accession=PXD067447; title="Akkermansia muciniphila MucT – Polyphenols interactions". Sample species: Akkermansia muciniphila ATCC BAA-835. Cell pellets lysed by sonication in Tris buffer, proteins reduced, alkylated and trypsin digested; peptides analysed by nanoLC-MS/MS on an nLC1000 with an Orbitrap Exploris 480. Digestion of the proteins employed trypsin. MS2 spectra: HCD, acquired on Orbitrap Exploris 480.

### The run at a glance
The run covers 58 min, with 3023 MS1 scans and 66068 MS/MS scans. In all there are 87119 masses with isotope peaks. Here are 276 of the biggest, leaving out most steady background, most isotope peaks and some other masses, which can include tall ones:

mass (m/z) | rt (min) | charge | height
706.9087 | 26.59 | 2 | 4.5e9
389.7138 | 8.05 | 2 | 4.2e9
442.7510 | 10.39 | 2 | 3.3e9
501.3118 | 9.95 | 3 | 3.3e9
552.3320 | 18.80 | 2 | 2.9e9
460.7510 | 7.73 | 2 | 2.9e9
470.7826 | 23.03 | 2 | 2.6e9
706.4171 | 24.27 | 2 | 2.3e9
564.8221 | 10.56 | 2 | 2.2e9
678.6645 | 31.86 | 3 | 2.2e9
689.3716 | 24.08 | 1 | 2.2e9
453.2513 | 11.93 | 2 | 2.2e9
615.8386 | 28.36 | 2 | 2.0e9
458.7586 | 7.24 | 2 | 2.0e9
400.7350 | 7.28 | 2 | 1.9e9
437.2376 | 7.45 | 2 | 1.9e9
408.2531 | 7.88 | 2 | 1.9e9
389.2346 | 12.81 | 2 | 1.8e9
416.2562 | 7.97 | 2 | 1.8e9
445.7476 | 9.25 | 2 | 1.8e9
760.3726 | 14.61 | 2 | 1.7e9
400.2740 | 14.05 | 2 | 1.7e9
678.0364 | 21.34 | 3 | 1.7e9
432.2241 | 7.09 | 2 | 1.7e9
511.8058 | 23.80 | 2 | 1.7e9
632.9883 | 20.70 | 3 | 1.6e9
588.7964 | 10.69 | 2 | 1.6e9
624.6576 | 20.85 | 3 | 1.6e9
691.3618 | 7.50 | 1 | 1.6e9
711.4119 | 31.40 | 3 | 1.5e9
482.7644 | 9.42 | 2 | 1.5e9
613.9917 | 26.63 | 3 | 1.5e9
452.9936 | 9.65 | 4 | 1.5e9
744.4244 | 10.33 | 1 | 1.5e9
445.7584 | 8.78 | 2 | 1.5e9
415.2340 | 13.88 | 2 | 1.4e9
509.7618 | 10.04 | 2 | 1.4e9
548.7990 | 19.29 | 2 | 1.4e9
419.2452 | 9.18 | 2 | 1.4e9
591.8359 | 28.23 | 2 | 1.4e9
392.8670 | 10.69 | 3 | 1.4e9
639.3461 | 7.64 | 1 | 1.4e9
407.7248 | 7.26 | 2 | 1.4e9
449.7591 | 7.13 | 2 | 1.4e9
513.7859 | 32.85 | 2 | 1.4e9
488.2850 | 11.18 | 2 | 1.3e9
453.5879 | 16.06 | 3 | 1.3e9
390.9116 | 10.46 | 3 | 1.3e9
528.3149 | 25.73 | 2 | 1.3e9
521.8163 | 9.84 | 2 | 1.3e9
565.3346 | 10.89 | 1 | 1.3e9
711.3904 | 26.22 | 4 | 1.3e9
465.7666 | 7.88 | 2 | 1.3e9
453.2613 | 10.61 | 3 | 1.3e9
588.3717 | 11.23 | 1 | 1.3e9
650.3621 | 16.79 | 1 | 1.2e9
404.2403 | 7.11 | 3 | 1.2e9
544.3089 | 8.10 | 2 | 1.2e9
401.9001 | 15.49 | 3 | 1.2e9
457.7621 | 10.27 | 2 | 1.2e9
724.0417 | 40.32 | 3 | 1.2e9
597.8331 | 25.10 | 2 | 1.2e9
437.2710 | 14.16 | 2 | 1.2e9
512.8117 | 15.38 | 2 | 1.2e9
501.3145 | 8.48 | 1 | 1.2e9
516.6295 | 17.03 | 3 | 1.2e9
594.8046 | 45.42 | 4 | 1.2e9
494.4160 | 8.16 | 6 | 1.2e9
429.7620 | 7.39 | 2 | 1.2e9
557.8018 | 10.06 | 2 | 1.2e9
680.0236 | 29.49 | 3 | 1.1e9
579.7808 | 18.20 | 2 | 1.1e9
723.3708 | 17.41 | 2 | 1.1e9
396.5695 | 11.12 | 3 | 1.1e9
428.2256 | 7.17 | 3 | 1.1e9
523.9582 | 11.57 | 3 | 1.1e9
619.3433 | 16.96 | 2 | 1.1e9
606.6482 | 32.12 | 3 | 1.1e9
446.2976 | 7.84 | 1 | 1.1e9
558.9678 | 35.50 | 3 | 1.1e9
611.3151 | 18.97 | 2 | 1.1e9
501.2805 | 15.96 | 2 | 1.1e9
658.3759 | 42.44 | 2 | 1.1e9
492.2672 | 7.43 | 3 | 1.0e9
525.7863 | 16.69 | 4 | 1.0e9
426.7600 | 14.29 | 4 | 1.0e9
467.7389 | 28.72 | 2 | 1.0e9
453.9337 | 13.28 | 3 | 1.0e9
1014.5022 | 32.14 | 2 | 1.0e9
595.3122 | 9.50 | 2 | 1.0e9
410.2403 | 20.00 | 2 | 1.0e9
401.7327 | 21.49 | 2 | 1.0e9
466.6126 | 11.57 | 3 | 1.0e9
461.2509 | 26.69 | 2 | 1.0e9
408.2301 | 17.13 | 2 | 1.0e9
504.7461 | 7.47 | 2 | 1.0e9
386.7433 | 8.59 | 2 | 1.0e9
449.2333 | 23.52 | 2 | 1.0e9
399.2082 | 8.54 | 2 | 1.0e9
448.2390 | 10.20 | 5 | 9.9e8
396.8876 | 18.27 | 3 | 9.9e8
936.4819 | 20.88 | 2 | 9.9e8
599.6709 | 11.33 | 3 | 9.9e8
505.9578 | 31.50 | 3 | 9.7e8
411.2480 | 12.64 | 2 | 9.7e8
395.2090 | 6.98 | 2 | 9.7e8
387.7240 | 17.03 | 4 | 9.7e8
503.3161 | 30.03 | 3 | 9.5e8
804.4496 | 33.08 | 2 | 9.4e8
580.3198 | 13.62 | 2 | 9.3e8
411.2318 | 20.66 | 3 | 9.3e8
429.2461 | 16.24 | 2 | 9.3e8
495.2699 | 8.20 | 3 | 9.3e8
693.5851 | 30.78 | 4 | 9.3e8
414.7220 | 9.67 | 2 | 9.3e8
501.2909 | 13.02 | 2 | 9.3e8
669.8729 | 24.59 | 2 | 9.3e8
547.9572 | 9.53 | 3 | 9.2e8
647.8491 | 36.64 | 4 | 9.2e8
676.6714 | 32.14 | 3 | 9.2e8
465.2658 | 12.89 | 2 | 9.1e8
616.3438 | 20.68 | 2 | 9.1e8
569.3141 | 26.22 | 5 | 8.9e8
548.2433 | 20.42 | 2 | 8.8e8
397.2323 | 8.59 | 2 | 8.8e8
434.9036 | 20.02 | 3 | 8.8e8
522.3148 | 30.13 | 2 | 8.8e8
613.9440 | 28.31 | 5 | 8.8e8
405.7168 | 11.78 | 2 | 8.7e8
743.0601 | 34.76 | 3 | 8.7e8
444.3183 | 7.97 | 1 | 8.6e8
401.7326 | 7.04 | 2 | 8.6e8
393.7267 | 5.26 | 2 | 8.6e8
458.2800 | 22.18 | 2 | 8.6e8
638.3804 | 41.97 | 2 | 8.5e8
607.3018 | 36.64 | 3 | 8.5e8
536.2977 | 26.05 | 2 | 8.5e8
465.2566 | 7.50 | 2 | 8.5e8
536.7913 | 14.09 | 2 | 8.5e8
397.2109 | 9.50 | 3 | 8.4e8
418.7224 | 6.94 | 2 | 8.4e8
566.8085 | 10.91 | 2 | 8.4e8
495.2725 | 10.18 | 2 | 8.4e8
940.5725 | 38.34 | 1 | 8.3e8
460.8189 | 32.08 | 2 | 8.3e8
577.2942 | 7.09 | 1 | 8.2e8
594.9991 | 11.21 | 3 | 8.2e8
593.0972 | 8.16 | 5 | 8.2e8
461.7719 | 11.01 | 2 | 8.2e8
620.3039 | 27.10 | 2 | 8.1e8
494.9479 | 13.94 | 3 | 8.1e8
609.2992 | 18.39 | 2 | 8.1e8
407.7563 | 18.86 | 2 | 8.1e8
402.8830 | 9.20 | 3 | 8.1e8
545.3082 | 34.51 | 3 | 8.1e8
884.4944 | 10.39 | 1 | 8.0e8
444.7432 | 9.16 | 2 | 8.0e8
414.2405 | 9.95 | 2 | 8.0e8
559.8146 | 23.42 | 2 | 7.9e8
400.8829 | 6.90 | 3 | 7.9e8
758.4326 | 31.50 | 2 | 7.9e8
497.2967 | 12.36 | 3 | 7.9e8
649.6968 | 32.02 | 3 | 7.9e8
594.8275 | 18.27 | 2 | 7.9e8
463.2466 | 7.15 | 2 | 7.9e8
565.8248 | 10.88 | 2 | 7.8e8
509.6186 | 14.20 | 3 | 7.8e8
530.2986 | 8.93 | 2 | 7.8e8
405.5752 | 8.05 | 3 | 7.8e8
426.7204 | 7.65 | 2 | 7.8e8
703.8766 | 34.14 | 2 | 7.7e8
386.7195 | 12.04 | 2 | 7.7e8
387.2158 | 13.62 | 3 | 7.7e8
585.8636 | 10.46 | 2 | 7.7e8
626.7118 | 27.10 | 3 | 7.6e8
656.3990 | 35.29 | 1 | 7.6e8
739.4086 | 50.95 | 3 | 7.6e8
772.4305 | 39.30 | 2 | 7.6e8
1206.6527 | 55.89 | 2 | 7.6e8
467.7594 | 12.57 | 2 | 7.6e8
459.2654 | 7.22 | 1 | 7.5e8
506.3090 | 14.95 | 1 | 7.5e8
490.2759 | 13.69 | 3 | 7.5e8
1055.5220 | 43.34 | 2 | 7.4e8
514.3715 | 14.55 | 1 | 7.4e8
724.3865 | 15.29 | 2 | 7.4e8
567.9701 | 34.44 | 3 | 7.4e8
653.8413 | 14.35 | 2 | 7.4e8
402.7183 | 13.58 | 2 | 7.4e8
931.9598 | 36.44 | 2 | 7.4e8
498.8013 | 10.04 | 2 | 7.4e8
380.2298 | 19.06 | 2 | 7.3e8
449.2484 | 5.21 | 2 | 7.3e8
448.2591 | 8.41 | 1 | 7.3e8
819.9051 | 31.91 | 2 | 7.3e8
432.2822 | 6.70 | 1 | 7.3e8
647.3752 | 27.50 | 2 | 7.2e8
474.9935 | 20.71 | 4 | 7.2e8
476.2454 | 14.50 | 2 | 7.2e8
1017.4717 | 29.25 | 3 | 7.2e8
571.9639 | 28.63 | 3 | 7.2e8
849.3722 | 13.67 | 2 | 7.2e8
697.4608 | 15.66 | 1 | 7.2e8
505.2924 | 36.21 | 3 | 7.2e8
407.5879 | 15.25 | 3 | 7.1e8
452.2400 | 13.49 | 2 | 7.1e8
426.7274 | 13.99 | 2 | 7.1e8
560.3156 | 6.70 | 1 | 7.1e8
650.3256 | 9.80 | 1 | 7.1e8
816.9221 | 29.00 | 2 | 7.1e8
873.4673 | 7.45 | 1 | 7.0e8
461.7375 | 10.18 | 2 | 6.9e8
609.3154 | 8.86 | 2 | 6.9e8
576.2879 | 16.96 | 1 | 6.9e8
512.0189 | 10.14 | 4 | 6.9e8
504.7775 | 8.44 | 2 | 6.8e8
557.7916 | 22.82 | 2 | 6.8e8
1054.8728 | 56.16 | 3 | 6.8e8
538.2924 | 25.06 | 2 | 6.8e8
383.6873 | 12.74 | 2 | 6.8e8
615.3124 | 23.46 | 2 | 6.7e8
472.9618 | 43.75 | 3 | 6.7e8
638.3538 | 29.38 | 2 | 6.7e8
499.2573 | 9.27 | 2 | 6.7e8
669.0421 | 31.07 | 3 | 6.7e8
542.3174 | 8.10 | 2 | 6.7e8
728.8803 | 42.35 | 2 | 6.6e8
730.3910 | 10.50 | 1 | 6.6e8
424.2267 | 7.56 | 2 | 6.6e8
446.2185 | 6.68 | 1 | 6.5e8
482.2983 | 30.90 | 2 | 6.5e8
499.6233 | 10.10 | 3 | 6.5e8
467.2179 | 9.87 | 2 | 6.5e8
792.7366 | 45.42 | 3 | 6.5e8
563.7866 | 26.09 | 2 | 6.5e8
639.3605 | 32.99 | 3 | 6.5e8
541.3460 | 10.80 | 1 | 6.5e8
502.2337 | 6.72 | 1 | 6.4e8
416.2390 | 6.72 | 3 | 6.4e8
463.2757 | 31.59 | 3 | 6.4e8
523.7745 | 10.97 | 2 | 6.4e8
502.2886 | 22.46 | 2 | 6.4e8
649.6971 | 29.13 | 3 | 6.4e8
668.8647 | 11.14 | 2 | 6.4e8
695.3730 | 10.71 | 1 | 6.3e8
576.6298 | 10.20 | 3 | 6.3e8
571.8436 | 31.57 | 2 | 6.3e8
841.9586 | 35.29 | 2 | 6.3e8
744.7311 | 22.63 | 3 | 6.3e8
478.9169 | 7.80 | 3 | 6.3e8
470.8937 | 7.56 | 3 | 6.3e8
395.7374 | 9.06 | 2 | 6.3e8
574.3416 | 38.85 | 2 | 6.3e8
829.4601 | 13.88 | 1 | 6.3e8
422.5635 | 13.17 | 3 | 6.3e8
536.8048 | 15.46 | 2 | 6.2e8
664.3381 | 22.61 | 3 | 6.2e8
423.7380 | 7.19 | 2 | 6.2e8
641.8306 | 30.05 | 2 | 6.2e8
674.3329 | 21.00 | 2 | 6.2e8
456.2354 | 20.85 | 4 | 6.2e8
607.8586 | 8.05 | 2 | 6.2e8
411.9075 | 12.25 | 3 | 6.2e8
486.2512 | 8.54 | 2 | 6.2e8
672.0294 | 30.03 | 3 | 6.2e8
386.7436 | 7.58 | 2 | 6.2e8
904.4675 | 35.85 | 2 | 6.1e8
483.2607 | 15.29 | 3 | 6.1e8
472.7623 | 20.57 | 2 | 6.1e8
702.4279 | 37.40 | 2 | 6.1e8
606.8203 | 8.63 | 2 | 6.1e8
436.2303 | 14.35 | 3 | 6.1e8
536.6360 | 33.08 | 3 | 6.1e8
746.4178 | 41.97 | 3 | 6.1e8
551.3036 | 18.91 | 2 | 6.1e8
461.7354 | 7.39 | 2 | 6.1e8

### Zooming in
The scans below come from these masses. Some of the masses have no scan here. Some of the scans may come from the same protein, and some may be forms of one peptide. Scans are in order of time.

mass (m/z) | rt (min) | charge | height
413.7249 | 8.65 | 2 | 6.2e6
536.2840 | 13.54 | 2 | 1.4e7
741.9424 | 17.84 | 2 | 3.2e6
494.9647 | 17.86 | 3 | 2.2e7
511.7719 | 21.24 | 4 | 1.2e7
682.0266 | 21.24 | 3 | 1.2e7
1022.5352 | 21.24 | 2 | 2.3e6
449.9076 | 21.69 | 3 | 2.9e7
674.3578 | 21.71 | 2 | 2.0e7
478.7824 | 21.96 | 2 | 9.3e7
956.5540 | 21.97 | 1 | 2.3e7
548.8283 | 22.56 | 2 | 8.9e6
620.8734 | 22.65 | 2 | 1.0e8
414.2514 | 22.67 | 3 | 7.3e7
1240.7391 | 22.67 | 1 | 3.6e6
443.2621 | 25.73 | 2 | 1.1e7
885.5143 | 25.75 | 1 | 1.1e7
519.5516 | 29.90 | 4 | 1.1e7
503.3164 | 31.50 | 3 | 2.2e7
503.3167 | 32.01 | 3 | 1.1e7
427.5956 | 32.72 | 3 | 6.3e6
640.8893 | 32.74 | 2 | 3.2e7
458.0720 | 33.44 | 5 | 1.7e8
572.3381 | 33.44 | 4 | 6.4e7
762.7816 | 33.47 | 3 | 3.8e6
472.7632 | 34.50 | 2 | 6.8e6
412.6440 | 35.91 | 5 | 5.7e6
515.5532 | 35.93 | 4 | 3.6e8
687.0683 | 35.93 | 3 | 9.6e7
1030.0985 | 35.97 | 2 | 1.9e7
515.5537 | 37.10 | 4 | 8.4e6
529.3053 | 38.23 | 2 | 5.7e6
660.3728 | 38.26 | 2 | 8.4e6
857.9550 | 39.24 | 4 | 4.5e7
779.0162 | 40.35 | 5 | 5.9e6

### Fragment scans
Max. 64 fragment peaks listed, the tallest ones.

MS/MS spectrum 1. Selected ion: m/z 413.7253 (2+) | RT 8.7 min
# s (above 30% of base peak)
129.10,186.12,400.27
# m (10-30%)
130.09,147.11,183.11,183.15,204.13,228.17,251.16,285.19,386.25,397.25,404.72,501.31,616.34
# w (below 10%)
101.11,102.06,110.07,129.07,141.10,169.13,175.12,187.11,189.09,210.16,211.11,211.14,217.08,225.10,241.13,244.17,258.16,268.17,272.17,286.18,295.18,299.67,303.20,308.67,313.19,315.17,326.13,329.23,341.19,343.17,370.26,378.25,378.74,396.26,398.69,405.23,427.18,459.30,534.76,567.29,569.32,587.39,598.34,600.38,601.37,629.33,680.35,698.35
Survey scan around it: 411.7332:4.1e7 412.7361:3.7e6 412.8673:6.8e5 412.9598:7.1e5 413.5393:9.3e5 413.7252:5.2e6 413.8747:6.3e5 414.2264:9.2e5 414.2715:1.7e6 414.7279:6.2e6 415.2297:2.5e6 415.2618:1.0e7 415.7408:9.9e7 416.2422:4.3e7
Top hit: [Gln->pyro-Glu]-QVDTPRK - fairly confident, 90%
Protein: Large ribosomal subunit protein uL13 (rplM, B2URH4)
Peak identities:
101.11	imm K
129.10	y1-H2O
130.09	y1-NH3
147.11	y1
183.11	a2
211.11	b2
251.16	y4++
299.67	y5-H2O++
308.67	y5++
326.13	b3
400.27	y3
404.72	precursor-H2O++
427.18	b4
501.31	y4
616.34	y5

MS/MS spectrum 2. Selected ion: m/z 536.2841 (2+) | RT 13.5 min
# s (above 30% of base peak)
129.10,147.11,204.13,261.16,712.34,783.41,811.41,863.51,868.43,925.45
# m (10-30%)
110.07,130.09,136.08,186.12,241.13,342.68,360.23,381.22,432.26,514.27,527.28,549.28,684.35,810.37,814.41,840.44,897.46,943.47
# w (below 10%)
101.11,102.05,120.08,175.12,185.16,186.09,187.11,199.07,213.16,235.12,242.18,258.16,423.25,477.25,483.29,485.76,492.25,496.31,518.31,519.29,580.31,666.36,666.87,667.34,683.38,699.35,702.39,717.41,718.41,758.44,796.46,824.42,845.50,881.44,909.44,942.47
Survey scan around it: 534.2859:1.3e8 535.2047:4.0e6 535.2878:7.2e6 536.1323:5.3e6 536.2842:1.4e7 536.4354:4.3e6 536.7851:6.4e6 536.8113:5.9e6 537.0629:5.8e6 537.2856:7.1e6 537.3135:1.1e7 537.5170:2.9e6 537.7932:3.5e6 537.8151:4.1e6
Top hit: TRFSGYVGGK - confident, 99%
Protein: Large ribosomal subunit protein uL13 (rplM, B2URH4)
Peak identities:
101.11	imm K
120.08	imm F
129.10	y1-H2O
130.09	y1-NH3
136.08	imm Y
147.11	y1
186.12	y2-H2O
187.11	y2-NH3
204.13	y2
241.13	b2-NH3
258.16	b2
261.16	y3
360.23	y4
477.25	y9-NH3++
485.76	y9++
492.25	b4
527.28	precursor-H2O++
549.28	b5
580.31	y6
667.34	y7
684.35	a6
712.34	b6
783.41	a7
811.41	b7
814.41	y8
840.44	a8
868.43	b8
897.46	a9
925.45	b9

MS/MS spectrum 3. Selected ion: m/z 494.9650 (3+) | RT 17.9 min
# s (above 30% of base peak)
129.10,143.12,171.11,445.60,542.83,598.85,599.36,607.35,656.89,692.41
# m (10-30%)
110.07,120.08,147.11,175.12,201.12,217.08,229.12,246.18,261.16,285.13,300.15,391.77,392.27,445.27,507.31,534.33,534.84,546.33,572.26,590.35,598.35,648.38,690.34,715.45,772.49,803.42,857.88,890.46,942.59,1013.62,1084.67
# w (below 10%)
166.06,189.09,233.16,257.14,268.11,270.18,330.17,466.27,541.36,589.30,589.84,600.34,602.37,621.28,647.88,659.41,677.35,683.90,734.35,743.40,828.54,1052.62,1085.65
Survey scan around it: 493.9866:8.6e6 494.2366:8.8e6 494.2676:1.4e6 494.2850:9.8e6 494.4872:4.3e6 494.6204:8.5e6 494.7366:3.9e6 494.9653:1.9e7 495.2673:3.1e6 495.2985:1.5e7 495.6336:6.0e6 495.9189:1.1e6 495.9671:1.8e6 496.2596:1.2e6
Top hit: VAVEAANILRGKNK - confident, 99%
Protein: Large ribosomal subunit protein uL13 (rplM, B2URH4)
Peak identities:
129.10	y1-H2O
143.12	a2
147.11	y1
171.11	b2
201.12	internal VE-CO
229.12	internal VE
261.16	y2
270.18	b3
300.15	internal AVE
507.31	y9++
542.83	y10++
598.35	y11-H2O++
602.37	y5
607.35	y11++
647.88	y12-H2O++
648.38	y12-NH3++
656.89	y12++
683.90	y13-NH3++
692.41	y13++
715.45	y6
828.54	y7
942.59	y8
1013.62	y9
1084.67	y10

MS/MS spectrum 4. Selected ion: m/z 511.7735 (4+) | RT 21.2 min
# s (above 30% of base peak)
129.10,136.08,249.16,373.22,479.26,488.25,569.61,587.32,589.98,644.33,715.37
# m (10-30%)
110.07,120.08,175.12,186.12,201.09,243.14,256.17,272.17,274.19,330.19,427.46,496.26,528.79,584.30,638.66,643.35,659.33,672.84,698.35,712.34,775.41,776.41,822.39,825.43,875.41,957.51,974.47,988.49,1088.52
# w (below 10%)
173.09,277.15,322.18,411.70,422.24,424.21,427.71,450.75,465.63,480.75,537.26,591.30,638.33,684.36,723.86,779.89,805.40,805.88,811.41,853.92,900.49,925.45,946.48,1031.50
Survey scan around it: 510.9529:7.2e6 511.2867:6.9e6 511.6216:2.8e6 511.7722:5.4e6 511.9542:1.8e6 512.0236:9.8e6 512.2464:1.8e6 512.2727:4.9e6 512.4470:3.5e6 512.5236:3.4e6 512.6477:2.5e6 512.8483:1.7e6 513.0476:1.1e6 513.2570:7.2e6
Top hit: IYTRFSGYVGGKQVDTPR - confident, 99%
Protein: Large ribosomal subunit protein uL13 (rplM, B2URH4)
Peak identities:
120.08	imm F
136.08	imm Y
175.12	y1
186.12	internal GK
243.14	internal GGK
249.16	a2
272.17	y2
277.15	b2
373.22	y3
422.24	y7++
450.75	y8++
479.26	y9++
488.25	y4
528.79	y10++
587.32	y5
589.98	y16+++
644.33	y17+++
698.35	y6-NH3
715.37	y6
825.43	b7
900.49	y8
957.51	y9
988.49	b8

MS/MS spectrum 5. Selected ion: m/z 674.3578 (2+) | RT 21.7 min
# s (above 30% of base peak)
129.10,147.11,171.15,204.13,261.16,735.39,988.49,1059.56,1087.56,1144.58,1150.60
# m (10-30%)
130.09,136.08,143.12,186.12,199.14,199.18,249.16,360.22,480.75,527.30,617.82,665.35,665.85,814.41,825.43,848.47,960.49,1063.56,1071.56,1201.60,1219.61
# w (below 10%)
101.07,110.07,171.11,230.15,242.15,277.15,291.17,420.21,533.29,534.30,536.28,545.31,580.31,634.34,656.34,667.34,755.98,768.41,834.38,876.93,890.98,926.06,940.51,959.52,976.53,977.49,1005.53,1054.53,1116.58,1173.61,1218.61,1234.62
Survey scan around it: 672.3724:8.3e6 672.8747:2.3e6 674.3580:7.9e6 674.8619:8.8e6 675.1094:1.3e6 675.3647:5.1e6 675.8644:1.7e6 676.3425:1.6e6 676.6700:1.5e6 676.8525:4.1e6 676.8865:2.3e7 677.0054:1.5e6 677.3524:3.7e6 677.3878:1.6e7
Compared with scan 2, the neutral mass is about 276.15 Da heavier. The peaks in common include scan 2's y1, y2, y3, y4, y6, y7 and y8. Moved by the same mass: scan 2's b2 to 534.30 (b4 here), b4 to 768.41 (b6 here), b5 to 825.43 (b7 here), b6 to 988.49 (b8 here), b7 to 1087.56 (b9 here).
Top hit: IYTRFSGYVGGK - confident, 99%
Protein: Large ribosomal subunit protein uL13 (rplM, B2URH4)
Peak identities:
129.10	y1-H2O
130.09	y1-NH3
136.08	imm Y
147.11	y1
186.12	y2-H2O
204.13	y2
249.16	a2
261.16	y3
277.15	b2
360.22	y4
534.30	b4
536.28	y10++
580.31	y6
617.82	y11++
665.35	precursor-H2O++
665.85	precursor-H2O++ isotope
667.34	y7
768.41	b6
814.41	y8
825.43	b7
960.49	a8
988.49	b8
1054.53	y10-NH3
1059.56	a9
1071.56	y10
1087.56	b9
1116.58	a10
1144.58	b10
1201.60	b11
1234.62	y11

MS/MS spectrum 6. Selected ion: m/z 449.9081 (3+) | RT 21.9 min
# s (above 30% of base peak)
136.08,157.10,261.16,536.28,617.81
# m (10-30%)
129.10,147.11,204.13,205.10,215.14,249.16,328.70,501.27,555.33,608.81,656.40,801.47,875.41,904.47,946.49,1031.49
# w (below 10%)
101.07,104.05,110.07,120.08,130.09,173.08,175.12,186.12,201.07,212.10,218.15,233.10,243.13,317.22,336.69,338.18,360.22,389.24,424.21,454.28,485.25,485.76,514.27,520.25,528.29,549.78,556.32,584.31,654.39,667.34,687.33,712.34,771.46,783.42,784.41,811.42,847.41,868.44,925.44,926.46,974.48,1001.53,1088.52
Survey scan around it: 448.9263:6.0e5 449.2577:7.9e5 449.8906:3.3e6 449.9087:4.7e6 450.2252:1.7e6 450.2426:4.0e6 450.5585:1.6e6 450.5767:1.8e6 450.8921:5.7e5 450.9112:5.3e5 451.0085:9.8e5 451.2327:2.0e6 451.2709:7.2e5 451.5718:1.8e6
The same neutral mass as scan 5, in a different charge state and at about the same time. The peaks in common include that scan's y1, y2, y3, y4, y7, y10++ and y11++.
Top hit: IYTRFSGYVGGK - confident, 99%
Protein: Large ribosomal subunit protein uL13 (rplM, B2URH4)
Peak identities:
120.08	imm F
129.10	y1-H2O
130.09	y1-NH3
136.08	imm Y
147.11	y1
157.10	internal VG
186.12	y2-H2O
204.13	y2
249.16	a2
261.16	y3
360.22	y4
485.76	y9++
536.28	y10++
608.81	y11-H2O++
617.81	y11++
667.34	y7

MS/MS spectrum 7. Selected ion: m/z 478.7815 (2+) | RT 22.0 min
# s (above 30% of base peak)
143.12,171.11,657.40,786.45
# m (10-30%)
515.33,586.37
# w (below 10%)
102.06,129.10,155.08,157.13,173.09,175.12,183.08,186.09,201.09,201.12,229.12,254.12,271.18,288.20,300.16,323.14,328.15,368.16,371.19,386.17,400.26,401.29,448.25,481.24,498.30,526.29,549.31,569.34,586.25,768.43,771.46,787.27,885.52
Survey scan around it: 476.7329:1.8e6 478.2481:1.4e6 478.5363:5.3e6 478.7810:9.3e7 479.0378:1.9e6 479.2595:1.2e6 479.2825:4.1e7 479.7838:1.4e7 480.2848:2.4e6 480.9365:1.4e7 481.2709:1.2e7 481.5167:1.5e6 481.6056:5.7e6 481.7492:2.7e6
Top hit: AVEAANILR - confident, 99%
Protein: Large ribosomal subunit protein uL13 (rplM, B2URH4)
Peak identities:
102.06	imm E
143.12	a2
171.11	b2
173.09	internal EA-CO
175.12	y1
183.08	internal EA-H2O
186.09	internal AN
201.09	internal EA
201.12	internal VE-CO
229.12	internal VE
271.18	y2-NH3
288.20	y2
300.16	b3
371.19	b4
386.17	internal EAAN
401.29	y3
498.30	y4-NH3
515.33	y4
569.34	y5-NH3
586.37	y5
657.40	y6
768.43	y7-H2O
786.45	y7
885.52	y8

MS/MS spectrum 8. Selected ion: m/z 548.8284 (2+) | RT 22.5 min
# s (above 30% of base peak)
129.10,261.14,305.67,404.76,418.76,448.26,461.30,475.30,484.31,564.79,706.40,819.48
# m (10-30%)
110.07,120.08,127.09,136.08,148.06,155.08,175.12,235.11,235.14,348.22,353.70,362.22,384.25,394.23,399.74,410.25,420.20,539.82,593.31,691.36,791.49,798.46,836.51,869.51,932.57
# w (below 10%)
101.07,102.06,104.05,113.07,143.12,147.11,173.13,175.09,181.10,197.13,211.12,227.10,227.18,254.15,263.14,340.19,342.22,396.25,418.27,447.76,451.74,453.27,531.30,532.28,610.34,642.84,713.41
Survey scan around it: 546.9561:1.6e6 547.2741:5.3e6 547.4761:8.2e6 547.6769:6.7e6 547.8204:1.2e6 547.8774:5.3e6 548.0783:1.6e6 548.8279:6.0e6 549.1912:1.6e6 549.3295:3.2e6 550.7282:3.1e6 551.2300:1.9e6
Top hit: ARRPELLLE - confident, 99%
Protein: Large ribosomal subunit protein uL13 (rplM, B2URH4)
Peak identities:
102.06	imm E
148.06	y1
211.12	b2-NH3
227.10	internal PE
227.18	internal LL
261.14	y2
305.67	b5++
340.19	internal PEL
353.70	b6-NH3++
362.22	b6++
384.25	b3
410.25	b7-NH3++
418.76	b7++
453.27	internal PELL
475.30	b8++
539.82	precursor-H2O++
593.31	b5-NH3
610.34	b5
706.40	b6-NH3
713.41	y6
819.48	b7-NH3
836.51	b7
869.51	y7
932.57	b8-NH3

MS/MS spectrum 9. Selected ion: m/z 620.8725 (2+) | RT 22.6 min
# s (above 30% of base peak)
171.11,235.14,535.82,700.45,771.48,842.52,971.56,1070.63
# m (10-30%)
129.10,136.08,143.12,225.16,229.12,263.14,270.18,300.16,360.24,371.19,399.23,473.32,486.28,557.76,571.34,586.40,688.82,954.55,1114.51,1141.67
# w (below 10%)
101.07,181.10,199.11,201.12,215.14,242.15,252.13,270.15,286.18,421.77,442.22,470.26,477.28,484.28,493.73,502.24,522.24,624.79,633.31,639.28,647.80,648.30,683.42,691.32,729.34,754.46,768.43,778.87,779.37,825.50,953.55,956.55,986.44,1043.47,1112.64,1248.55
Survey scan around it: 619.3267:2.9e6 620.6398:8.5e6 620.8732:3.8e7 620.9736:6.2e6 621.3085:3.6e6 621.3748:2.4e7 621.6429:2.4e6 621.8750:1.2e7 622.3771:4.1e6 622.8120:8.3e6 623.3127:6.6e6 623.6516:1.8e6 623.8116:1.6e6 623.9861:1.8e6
Compared with scan 3, this peptide measures about 242.14 Da lighter. Recurring here: scan 3's b2 and b3. Shifted by that mass: scan 3's y6 to 473.32 (y4 here), y7 to 586.40 (y5 here), y8 to 700.45 (y6 here), y9 to 771.48 (y7 here), y10 to 842.52 (y8 here).
Top hit: VAVEAANILRGK - confident, 99%
Protein: Large ribosomal subunit protein uL13 (rplM, B2URH4)
Peak identities:
129.10	y1-H2O
143.12	a2
171.11	b2
201.12	internal VE-CO
229.12	internal VE
270.18	b3
300.16	internal AVE
360.24	y3
399.23	b4
421.77	y8++
470.26	b5
473.32	y4
477.28	y9-H2O++
486.28	y9++
535.82	y10++
571.34	y11++
586.40	y5
683.42	y6-NH3
700.45	y6
754.46	y7-NH3
768.43	b8
771.48	y7
825.50	y8-NH3
842.52	y8
953.55	y9-H2O
971.56	y9
1070.63	y10
1141.67	y11

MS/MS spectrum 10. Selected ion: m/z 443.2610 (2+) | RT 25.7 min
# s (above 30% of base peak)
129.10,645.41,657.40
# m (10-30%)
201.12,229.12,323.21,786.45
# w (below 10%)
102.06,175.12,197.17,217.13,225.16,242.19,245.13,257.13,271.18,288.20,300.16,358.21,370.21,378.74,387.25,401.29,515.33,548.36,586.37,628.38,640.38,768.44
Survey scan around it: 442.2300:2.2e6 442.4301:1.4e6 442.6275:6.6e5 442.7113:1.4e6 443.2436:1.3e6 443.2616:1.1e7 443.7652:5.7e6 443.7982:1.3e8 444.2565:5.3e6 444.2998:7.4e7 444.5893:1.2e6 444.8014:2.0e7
Relative to scan 7, the neutral mass is about 71.04 Da lighter. Recurring here: that scan's y1, y2, y3, y4, y5, y6 and y7. Shifted by that mass: that scan's b3 to 229.12 (b2 here), b4 to 300.16 (b3 here).
Top hit: VEAANILR - confident, 99%
Protein: Large ribosomal subunit protein uL13 (rplM, B2URH4)
Peak identities:
102.06	imm E
175.12	y1
201.12	a2
229.12	b2
257.13	internal AAN
271.18	y2-NH3
288.20	y2
300.16	b3
370.21	internal AANI
401.29	y3
515.33	y4
586.37	y5
640.38	y6-NH3
657.40	y6
768.44	y7-H2O
786.45	y7

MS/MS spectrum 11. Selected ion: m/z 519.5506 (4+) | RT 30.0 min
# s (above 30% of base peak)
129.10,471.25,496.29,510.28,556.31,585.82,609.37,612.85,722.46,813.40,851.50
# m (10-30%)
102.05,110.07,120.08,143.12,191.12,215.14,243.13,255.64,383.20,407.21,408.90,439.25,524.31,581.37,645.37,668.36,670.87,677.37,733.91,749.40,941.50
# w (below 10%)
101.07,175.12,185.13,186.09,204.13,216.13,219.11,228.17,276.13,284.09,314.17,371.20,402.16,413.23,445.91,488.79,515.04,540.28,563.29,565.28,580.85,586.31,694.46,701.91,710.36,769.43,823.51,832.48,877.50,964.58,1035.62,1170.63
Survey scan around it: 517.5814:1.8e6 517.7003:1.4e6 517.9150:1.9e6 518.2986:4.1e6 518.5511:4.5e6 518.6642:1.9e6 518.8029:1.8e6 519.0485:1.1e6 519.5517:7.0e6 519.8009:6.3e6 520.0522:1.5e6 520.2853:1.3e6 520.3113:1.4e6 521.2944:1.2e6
Top hit: RPELLLELAVKGM[Oxidation]VPHTR - confident, 99%
Protein: Large ribosomal subunit protein uL13 (rplM, B2URH4)
Peak identities:
102.05	imm E
110.07	imm H
175.12	y1
185.13	internal LA
215.14	internal EL-CO
228.17	internal VK
243.13	internal EL
255.64	y4++
371.20	y10+++
383.20	b3
407.21	y7++
408.90	y11+++
413.23	y3
439.25	y8-CH4SO++
471.25	y8++
496.29	b4
510.28	y4
515.04	precursor-H2O++++
524.31	y10-CH4SO++
556.31	y10++
580.85	y11-CH4SO++
581.37	a5
609.37	b5
612.85	y11++
645.37	y12-CH4SO++
668.36	y12-H2O++
677.37	y12++
694.46	a6
722.46	b6
749.40	y7-CH4SO
813.40	y7
823.51	a7
851.50	b7
877.50	y8-CH4SO
941.50	y8
964.58	b8
1035.62	b9

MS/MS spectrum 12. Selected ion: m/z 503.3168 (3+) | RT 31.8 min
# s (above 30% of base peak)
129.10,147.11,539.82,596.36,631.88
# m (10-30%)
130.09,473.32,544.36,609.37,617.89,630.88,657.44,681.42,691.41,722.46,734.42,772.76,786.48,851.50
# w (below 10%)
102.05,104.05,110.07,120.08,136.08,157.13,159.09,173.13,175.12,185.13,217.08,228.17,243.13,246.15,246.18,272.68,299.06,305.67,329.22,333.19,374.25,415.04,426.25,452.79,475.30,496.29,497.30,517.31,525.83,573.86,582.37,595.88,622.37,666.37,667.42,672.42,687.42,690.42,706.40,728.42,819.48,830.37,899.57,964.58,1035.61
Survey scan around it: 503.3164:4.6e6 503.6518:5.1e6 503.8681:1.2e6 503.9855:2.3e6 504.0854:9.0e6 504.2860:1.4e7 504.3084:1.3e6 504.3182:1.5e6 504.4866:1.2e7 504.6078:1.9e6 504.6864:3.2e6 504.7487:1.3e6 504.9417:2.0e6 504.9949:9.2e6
Relative to scan 8, the neutral mass is about 411.29 Da heavier. Recurring here: that scan's b5++ and b8++. Moved by the same mass: scan 8's y2 to 672.42 (y6 here).
Top hit: ARRPELLLELAVK - confident, 99%
Protein: Large ribosomal subunit protein uL13 (rplM, B2URH4)
Peak identities:
102.05	imm E
129.10	y1-H2O
130.09	y1-NH3
147.11	y1
157.13	internal LA-CO
185.13	internal LA
228.17	y2-H2O
243.13	internal EL
246.18	y2
305.67	b5++
475.30	b8++
496.29	internal RPEL
539.82	b9++
596.36	b10++
631.88	b11++
672.42	y6
681.42	b12++
706.40	b6-NH3
819.48	b7-NH3

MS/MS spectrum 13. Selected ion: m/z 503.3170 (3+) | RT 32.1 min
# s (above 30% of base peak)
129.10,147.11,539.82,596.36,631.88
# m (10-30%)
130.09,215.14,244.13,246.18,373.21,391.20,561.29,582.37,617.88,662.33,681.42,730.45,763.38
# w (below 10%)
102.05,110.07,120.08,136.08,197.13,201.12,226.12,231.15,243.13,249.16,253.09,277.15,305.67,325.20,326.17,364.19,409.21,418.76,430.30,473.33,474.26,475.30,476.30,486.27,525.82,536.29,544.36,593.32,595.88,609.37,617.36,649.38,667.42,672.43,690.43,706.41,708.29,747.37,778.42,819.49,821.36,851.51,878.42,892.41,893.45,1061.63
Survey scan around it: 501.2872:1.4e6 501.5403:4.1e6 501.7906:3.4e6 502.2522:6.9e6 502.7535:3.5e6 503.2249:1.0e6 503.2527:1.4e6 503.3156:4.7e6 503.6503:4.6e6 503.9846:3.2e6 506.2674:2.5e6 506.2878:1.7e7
The same precursor as scan 12 and at about the same time. Recurring here: scan 12's b8++, b9++, b10++, b11++, b12++, y1, y2 and y6.
Top hit: ARRPELLLELAVK - confident, 99%
Protein: Large ribosomal subunit protein uL13 (rplM, B2URH4)
Peak identities:
102.05	imm E
129.10	y1-H2O
130.09	y1-NH3
147.11	y1
215.14	internal EL-CO
243.13	internal EL
246.18	y2
305.67	b5++
418.76	b7++
430.30	y4
475.30	b8++
539.82	b9++
596.36	b10++
631.88	b11++
672.43	y6
681.42	b12++

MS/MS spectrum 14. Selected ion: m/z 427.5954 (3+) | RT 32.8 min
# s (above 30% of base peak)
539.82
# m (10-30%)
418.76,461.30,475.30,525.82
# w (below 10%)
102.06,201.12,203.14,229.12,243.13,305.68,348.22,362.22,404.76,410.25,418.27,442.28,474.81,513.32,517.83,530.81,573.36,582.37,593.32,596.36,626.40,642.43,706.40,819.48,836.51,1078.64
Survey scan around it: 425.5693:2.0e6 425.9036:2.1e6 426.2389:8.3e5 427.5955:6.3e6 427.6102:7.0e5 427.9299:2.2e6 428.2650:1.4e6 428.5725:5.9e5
Against scan 8, this peptide measures about 184.12 Da heavier. Shared peaks include that scan's b5++, b6++, b7, b7++ and b8++.
Top hit: ARRPELLLELA - confident, 99%
Protein: Large ribosomal subunit protein uL13 (rplM, B2URH4)
Peak identities:
102.06	imm E
203.14	y2
243.13	internal EL
305.68	b5++
362.22	b6++
410.25	b7-NH3++
418.76	b7++
475.30	b8++
530.81	b9-H2O++
539.82	b9++
593.32	b5-NH3
596.36	b10++
706.40	b6-NH3
819.48	b7-NH3
836.51	b7
1078.64	b9

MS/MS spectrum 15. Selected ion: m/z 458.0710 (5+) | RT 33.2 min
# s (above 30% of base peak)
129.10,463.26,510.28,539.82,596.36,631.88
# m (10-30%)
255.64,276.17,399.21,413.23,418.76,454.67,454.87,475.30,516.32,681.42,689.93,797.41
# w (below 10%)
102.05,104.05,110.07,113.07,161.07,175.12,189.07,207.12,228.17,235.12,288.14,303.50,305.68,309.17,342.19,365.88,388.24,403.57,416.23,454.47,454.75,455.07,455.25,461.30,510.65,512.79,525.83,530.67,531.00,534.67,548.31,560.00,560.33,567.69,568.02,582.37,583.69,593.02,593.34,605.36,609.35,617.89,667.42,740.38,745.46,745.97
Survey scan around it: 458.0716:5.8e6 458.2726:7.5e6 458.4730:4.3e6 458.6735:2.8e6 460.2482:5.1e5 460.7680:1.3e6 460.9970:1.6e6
Compared with scan 13, this peptide measures about 778.39 Da heavier. Recurring here: that scan's b5++, b7++, b8++, b9++, b10++, b11++ and b12++.
Top hit: ARRPELLLELAVKGMVPHTR - confident, 99%
Protein: Large ribosomal subunit protein uL13 (rplM, B2URH4)
Peak identities:
102.05	imm E
104.05	imm M
110.07	imm H
161.07	internal GM-CO
175.12	y1
189.07	internal GM
207.12	y3++
228.17	internal VK
235.12	internal PH
255.64	y4++
276.17	y2
288.14	internal GMV
305.68	b5++
309.17	y8+++
342.19	y9+++
365.88	y10+++
399.21	y7++
403.57	y11+++
413.23	y3
416.23	internal VKGM
418.76	b7++
454.47	precursor-H2O^5
454.67	precursor-H2O^5 isotope
454.75	y8-NH3++
463.26	y8++
475.30	b8++
510.28	y4
512.79	y9++
516.32	b14+++
539.82	b9++
548.31	y10++
560.00	b15+++
560.33	b15+++ isotope
593.02	b16+++
596.36	b10++
609.35	y5
631.88	b11++
681.42	b12++
740.38	y6
745.46	b13++
745.97	b13++ isotope
797.41	y7

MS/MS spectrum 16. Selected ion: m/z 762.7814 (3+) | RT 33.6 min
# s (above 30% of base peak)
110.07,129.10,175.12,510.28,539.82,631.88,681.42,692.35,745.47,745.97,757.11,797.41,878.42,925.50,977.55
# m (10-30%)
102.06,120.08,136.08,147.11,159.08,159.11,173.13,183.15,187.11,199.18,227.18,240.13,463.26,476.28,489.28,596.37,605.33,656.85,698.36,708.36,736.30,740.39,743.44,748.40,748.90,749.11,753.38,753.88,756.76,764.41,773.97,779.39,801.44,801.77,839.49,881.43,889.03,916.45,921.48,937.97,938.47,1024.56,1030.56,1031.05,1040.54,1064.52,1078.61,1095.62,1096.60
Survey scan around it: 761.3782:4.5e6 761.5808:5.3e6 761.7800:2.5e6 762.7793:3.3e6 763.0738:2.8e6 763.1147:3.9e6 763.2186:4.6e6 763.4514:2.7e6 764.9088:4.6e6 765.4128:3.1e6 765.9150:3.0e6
The same neutral mass as scan 15, at another charge and at about the same time. Recurring here: scan 15's b11++, b12++, b13++, y1, y4, y6, y7 and y8++.
Top hit: ARRPELLLELAVKGMVPHTR - fairly confident, 90%
Protein: Large ribosomal subunit protein uL13 (rplM, B2URH4)
Peak identities:
102.06	imm E
110.07	imm H
175.12	y1
199.18	internal LL-CO
227.18	internal LL
463.26	y8++
510.28	y4
539.82	b9++
596.37	b10++
631.88	b11++
681.42	b12++
740.39	y6
745.47	b13++
756.76	precursor-H2O+++
757.11	precursor-NH3+++
773.97	b14++
779.39	y7-H2O
797.41	y7
839.49	b15++
889.03	b16++
925.50	y8
1024.56	y9
1095.62	y10

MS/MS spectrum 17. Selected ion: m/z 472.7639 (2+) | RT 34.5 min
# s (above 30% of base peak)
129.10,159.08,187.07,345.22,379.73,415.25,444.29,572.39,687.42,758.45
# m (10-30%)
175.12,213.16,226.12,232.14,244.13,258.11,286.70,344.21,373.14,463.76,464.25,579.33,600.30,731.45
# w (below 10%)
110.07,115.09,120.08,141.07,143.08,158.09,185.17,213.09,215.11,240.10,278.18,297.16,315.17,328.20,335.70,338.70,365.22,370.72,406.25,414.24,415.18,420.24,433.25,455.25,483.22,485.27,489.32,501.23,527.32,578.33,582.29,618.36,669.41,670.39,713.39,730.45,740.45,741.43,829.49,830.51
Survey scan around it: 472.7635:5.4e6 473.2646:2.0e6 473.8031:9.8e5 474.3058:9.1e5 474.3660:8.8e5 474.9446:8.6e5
Top hit: DAADKVLGR - confident, 99%
Protein: Large ribosomal subunit protein uL13 (rplM, B2URH4)
Peak identities:
115.09	internal AA-CO
143.08	internal AA
158.09	y1-NH3
159.08	a2
175.12	y1
185.17	internal VL-CO
187.07	b2
213.16	internal VL
215.11	y2-NH3
232.14	y2
240.10	b3-H2O
244.13	internal DK
258.11	b3
278.18	y5-NH3++
286.70	y5++
315.17	internal ADK
328.20	y3-NH3
335.70	y6-NH3++
344.21	y6++
345.22	y3
370.72	y7-H2O++
373.14	b4
379.73	y7++
406.25	y8-H2O++
414.24	internal ADKV
415.25	y8++
444.29	y4
463.76	precursor-H2O++
464.25	precursor-NH3++
483.22	b5-H2O
501.23	b5
572.39	y5
582.29	b6-H2O
600.30	b6
669.41	y6-H2O
670.39	y6-NH3
687.42	y6
713.39	b7
741.43	y7-NH3
758.45	y7
829.49	y8

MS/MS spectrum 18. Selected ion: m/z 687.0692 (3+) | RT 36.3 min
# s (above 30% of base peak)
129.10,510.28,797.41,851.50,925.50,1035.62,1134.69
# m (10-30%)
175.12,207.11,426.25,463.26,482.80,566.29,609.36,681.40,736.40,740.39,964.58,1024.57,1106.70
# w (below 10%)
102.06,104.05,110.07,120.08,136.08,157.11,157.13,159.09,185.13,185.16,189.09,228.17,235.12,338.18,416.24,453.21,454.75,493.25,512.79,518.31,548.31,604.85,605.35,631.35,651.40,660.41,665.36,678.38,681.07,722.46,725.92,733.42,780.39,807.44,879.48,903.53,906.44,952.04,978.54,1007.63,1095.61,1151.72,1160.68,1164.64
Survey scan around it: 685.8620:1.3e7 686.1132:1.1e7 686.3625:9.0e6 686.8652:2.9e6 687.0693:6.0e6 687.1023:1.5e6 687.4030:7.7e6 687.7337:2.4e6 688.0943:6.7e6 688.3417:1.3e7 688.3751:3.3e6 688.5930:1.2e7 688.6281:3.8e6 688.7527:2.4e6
Relative to scan 11, this peptide measures about 15.99 Da lighter. Recurring here: scan 11's b6, b7, b8, b9, y1 and y4. Shifted by that mass, divided by the ion's charge: that scan's y7 to 797.41, y8 to 925.50, y8++ to 463.26, y10++ to 548.31, y11++ to 604.85.
Top hit: RPELLLELAVKGMVPHTR - confident, 99%
Protein: Large ribosomal subunit protein uL13 (rplM, B2URH4)
Peak identities:
102.06	imm E
104.05	imm M
110.07	imm H
157.11	y1-H2O
157.13	internal LA-CO
175.12	y1
185.13	internal LA
228.17	internal VK
416.24	internal VKGM
426.25	b7++
454.75	y8-NH3++
463.26	y8++
482.80	b8++
493.25	y4-NH3
510.28	y4
512.79	y9++
518.31	b9++
548.31	y10++
604.85	y11++
605.35	y11++ isotope
651.40	b12-H2O++
660.41	b12++
681.07	precursor-H2O+++
681.40	precursor-NH3+++
722.46	b6
725.92	b13++
740.39	y6
780.39	y7-NH3
797.41	y7
851.50	b7
903.53	y16++
925.50	y8
952.04	y17++
964.58	b8
1007.63	a9
1024.57	y9
1035.62	b9
1095.61	y10
1106.70	a10
1134.69	b10

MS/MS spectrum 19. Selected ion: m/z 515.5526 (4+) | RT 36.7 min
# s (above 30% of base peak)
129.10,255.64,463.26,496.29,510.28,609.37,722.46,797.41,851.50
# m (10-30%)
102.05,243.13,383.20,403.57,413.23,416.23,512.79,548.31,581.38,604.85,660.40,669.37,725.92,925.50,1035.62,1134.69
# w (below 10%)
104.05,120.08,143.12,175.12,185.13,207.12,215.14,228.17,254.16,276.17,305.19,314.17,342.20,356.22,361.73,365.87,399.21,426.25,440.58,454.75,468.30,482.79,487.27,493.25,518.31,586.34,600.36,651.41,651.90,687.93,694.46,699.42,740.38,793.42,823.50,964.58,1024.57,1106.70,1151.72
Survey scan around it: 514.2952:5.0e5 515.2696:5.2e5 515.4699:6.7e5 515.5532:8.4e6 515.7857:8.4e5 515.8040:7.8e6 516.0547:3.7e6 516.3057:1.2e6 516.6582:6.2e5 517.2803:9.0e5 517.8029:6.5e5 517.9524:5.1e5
The same neutral mass as scan 18, in a different charge state and at about the same time. Shared peaks include that scan's y6, y7, y8, y8++, y9, y9++, y10++ and y11++.
Top hit: RPELLLELAVKGMVPHTR - confident, 99%
Protein: Large ribosomal subunit protein uL13 (rplM, B2URH4)
Peak identities:
102.05	imm E
104.05	imm M
175.12	y1
185.13	internal LA
207.12	y3++
215.14	internal EL-CO
228.17	internal VK
243.13	internal EL
254.16	b2
255.64	y4++
276.17	y2
305.19	b5++
314.17	internal ELA
342.20	y9+++
356.22	internal ELL
361.73	b6++
365.87	y10+++
383.20	b3
399.21	y7++
403.57	y11+++
413.23	y3
416.23	internal VKGM
426.25	b7++
454.75	y8-NH3++
463.26	y8++
468.30	a4
482.79	b8++
493.25	y4-NH3
496.29	b4
510.28	y4
512.79	y9++
518.31	b9++
548.31	y10++
581.38	a5
604.85	y11++
609.37	b5
669.37	y12++
694.46	a6
722.46	b6
740.38	y6
797.41	y7
823.50	a7
851.50	b7
925.50	y8
964.58	b8
1024.57	y9
1035.62	b9
1106.70	a10
1134.69	b10

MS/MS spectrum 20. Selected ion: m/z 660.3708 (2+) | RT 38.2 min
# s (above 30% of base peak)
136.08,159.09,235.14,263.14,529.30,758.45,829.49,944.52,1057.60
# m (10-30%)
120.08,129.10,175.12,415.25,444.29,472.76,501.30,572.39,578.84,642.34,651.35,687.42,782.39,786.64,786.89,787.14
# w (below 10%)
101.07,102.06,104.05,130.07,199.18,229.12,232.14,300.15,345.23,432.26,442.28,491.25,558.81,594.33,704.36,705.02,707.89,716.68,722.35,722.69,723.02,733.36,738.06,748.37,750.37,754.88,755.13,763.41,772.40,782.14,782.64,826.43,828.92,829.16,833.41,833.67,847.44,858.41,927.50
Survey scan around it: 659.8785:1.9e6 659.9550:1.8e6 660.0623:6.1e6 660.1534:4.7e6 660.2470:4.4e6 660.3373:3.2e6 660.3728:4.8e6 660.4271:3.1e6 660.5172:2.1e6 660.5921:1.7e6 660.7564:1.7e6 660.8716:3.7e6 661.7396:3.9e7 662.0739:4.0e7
Relative to scan 17, the neutral mass is about 375.21 Da heavier. Shared peaks include that scan's y2, y3, y4, y5, y6, y7, y8 and y8++.
Top hit: YVIDAADKVLGR - confident, 99%
Protein: Large ribosomal subunit protein uL13 (rplM, B2URH4)
Peak identities:
136.08	imm Y
175.12	y1
229.12	internal ID
232.14	y2
235.14	a2
263.14	b2
300.15	internal IDA
345.23	y3
415.25	y8++
444.29	y4
472.76	y9++
491.25	b4
529.30	y10++
572.39	y5
578.84	y11++
687.42	y6
758.45	y7
829.49	y8
927.50	y9-NH3
944.52	y9
1057.60	y10

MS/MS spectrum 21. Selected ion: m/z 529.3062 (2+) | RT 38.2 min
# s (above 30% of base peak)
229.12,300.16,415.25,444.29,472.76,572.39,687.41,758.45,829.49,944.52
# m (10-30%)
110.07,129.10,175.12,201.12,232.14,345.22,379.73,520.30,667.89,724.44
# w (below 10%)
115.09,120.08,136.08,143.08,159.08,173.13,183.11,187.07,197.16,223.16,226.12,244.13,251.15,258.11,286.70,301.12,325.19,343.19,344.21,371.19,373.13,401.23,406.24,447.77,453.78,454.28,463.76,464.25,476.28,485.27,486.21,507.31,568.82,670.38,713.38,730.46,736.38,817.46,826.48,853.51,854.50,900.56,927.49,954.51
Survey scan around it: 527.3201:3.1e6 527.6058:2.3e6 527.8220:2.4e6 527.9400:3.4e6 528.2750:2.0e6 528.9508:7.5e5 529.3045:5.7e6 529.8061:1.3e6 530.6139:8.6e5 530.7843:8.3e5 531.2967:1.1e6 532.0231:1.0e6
Compared with scan 17, the neutral mass is about 113.08 Da heavier. Shared peaks include scan 17's y5, y5++, y6, y6++, y7, y7++, y8 and y8++. Shifted by that mass: that scan's b2 to 300.16 (b3 here), b3 to 371.19 (b4 here), b6 to 713.38 (b7 here).
Top hit: IDAADKVLGR - confident, 99%
Protein: Large ribosomal subunit protein uL13 (rplM, B2URH4)
Peak identities:
115.09	internal AA-CO
143.08	internal AA
159.08	internal DA-CO
175.12	y1
187.07	internal DA
201.12	a2
229.12	b2
232.14	y2
244.13	internal DK
258.11	internal DAA
286.70	y5++
300.16	b3
343.19	a4
344.21	y6++
345.22	y3
371.19	b4
373.13	internal DAAD
379.73	y7++
406.24	y8-H2O++
415.25	y8++
444.29	y4
463.76	y9-H2O++
464.25	y9-NH3++
472.76	y9++
520.30	precursor-H2O++
572.39	y5
670.38	y6-NH3
687.41	y6
713.38	b7
758.45	y7
829.49	y8
927.49	y9-NH3
944.52	y9

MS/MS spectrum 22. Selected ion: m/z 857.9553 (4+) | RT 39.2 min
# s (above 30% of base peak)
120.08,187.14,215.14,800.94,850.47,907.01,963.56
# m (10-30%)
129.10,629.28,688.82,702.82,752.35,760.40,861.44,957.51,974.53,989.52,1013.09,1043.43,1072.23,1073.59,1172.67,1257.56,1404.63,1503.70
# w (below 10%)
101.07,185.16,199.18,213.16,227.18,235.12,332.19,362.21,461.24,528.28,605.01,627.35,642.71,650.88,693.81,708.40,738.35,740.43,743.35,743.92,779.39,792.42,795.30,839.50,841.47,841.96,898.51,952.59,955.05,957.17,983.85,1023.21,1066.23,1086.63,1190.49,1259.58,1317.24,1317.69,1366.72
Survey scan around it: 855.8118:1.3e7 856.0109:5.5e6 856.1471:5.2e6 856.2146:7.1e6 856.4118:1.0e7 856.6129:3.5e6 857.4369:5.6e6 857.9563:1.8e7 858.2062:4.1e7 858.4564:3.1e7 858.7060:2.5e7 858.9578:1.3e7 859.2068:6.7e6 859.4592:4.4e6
Top hit: TIFTPHVDC[Propionamide]GDFVIIVNADKVVLTGNKENAK - leaning, 70%; or another sequence or form - doubtful, 30%
Protein: Large ribosomal subunit protein uL13 (rplM, B2URH4), if the peptide is right
Peak identities:
120.08	imm F
129.10	y1-H2O
185.16	internal VI-CO
187.14	a2
199.18	internal II-CO
213.16	internal VI
215.14	b2
227.18	internal II
235.12	internal PH
332.19	y3
362.21	b3
461.24	y4
605.01	y17+++
629.28	b11++
642.71	y18+++
650.88	y12++
693.81	b12-H2O++
702.82	b12++
708.40	y13++
743.35	b13-H2O++
743.92	y14++
752.35	b13++
760.40	y7
792.42	y15-NH3++
800.94	y15++
841.47	y16-H2O++
841.96	y16-NH3++
850.47	y16++
861.44	y8
898.51	y17-NH3++
907.01	y17++
955.05	y18-NH3++
957.17	y26+++
957.51	y9-NH3
963.56	y18++
974.53	y9
989.52	y27+++
1013.09	y19++
1023.21	y28+++
1072.23	y29+++
1073.59	y10
1086.63	y20++
1172.67	y11
1257.56	b11
1366.72	y25++
1404.63	b12
1503.70	b13

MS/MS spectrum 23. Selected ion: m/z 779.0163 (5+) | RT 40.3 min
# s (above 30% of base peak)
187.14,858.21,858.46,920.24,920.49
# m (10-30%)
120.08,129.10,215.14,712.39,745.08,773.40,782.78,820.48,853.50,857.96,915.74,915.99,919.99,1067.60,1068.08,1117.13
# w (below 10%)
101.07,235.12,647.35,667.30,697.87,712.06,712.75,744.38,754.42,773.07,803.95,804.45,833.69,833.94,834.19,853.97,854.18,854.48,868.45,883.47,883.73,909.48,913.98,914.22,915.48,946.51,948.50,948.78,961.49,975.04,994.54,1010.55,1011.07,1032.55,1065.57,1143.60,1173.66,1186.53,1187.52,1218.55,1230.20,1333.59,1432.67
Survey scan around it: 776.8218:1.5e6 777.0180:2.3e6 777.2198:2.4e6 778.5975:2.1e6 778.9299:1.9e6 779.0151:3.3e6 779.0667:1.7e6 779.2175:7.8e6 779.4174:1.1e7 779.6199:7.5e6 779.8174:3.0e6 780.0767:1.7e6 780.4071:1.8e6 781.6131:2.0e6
Top hit: TIFTPHVDCGDFVIIVNADKVVLTGNKENAKIYTR - confident, 99%
Protein: Large ribosomal subunit protein uL13 (rplM, B2URH4)
Peak identities:
120.08	imm F
187.14	a2
215.14	b2
235.12	internal PH
647.35	y11++
667.30	b12++
697.87	y12++
712.06	y19+++
712.39	y19+++ isotope
745.08	y20+++
754.42	y13++
782.78	y21+++
803.95	y14++
804.45	y14++ isotope
820.48	y22+++
853.50	y15++
975.04	y17++
994.54	y8
1010.55	y18++
1032.55	y28+++
1065.57	y29+++
1067.60	y19++
1117.13	y20++
1143.60	y31+++
1173.66	y21++
1186.53	b11
1230.20	y22++
1333.59	b12
1432.67	b13

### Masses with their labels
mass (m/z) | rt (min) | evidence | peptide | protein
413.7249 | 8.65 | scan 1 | [Gln->pyro-Glu]-QVDTPRK | rplM
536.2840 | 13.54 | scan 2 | TRFSGYVGGK | rplM
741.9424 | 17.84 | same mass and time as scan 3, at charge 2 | VAVEAANILRGKNK | rplM
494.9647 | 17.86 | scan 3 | VAVEAANILRGKNK | rplM
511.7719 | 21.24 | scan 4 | IYTRFSGYVGGKQVDTPR | rplM
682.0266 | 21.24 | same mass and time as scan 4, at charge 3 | IYTRFSGYVGGKQVDTPR | rplM
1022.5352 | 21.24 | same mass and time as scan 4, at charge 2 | IYTRFSGYVGGKQVDTPR | rplM
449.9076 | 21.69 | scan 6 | IYTRFSGYVGGK | rplM
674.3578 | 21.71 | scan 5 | IYTRFSGYVGGK | rplM
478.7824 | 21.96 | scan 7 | AVEAANILR | rplM
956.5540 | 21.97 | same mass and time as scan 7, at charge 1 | AVEAANILR | rplM
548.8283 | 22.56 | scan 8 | ARRPELLLE | rplM
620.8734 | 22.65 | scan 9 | VAVEAANILRGK | rplM
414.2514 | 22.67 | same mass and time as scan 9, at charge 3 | VAVEAANILRGK | rplM
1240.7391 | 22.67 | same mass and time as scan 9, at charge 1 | VAVEAANILRGK | rplM
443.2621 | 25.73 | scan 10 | VEAANILR | rplM
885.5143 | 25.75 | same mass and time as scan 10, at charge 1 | VEAANILR | rplM
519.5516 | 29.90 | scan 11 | RPELLLELAVKGM[Oxidation]VPHTR | rplM
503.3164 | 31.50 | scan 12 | ARRPELLLELAVK | rplM
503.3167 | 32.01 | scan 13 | ARRPELLLELAVK | rplM
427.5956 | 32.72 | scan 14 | ARRPELLLELA | rplM
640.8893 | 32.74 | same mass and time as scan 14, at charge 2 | ARRPELLLELA | rplM
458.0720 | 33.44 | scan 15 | ARRPELLLELAVKGMVPHTR | rplM
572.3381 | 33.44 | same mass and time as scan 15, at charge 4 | ARRPELLLELAVKGMVPHTR | rplM
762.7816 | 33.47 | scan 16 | ARRPELLLELAVKGMVPHTR | rplM
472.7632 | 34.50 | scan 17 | DAADKVLGR | rplM
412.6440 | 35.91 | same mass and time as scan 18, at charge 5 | RPELLLELAVKGMVPHTR | rplM
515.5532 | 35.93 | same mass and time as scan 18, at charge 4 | RPELLLELAVKGMVPHTR | rplM
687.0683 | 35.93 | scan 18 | RPELLLELAVKGMVPHTR | rplM
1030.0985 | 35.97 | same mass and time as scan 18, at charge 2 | RPELLLELAVKGMVPHTR | rplM
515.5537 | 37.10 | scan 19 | RPELLLELAVKGMVPHTR | rplM
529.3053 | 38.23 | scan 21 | IDAADKVLGR | rplM
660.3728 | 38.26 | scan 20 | YVIDAADKVLGR | rplM
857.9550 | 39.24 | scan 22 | TIFTPHVDC[Propionamide]GDFVIIVNADKVVLTGNKENAK (uncertain) | rplM, if the peptide is right
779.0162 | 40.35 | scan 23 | TIFTPHVDCGDFVIIVNADKVVLTGNKENAKIYTR | rplM

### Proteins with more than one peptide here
- Scans 1, 2, 3, 4, 5, 6, 7, 8, 9, 10, 11, 12, 13, 14, 15, 16, 17, 18, 19, 20, 21 and 23: 17 peptides of Large ribosomal subunit protein uL13 (rplM, B2URH4). These scans cover residues 16-91 and 94-113 of its 142 residues. Scan 22 may belong here too.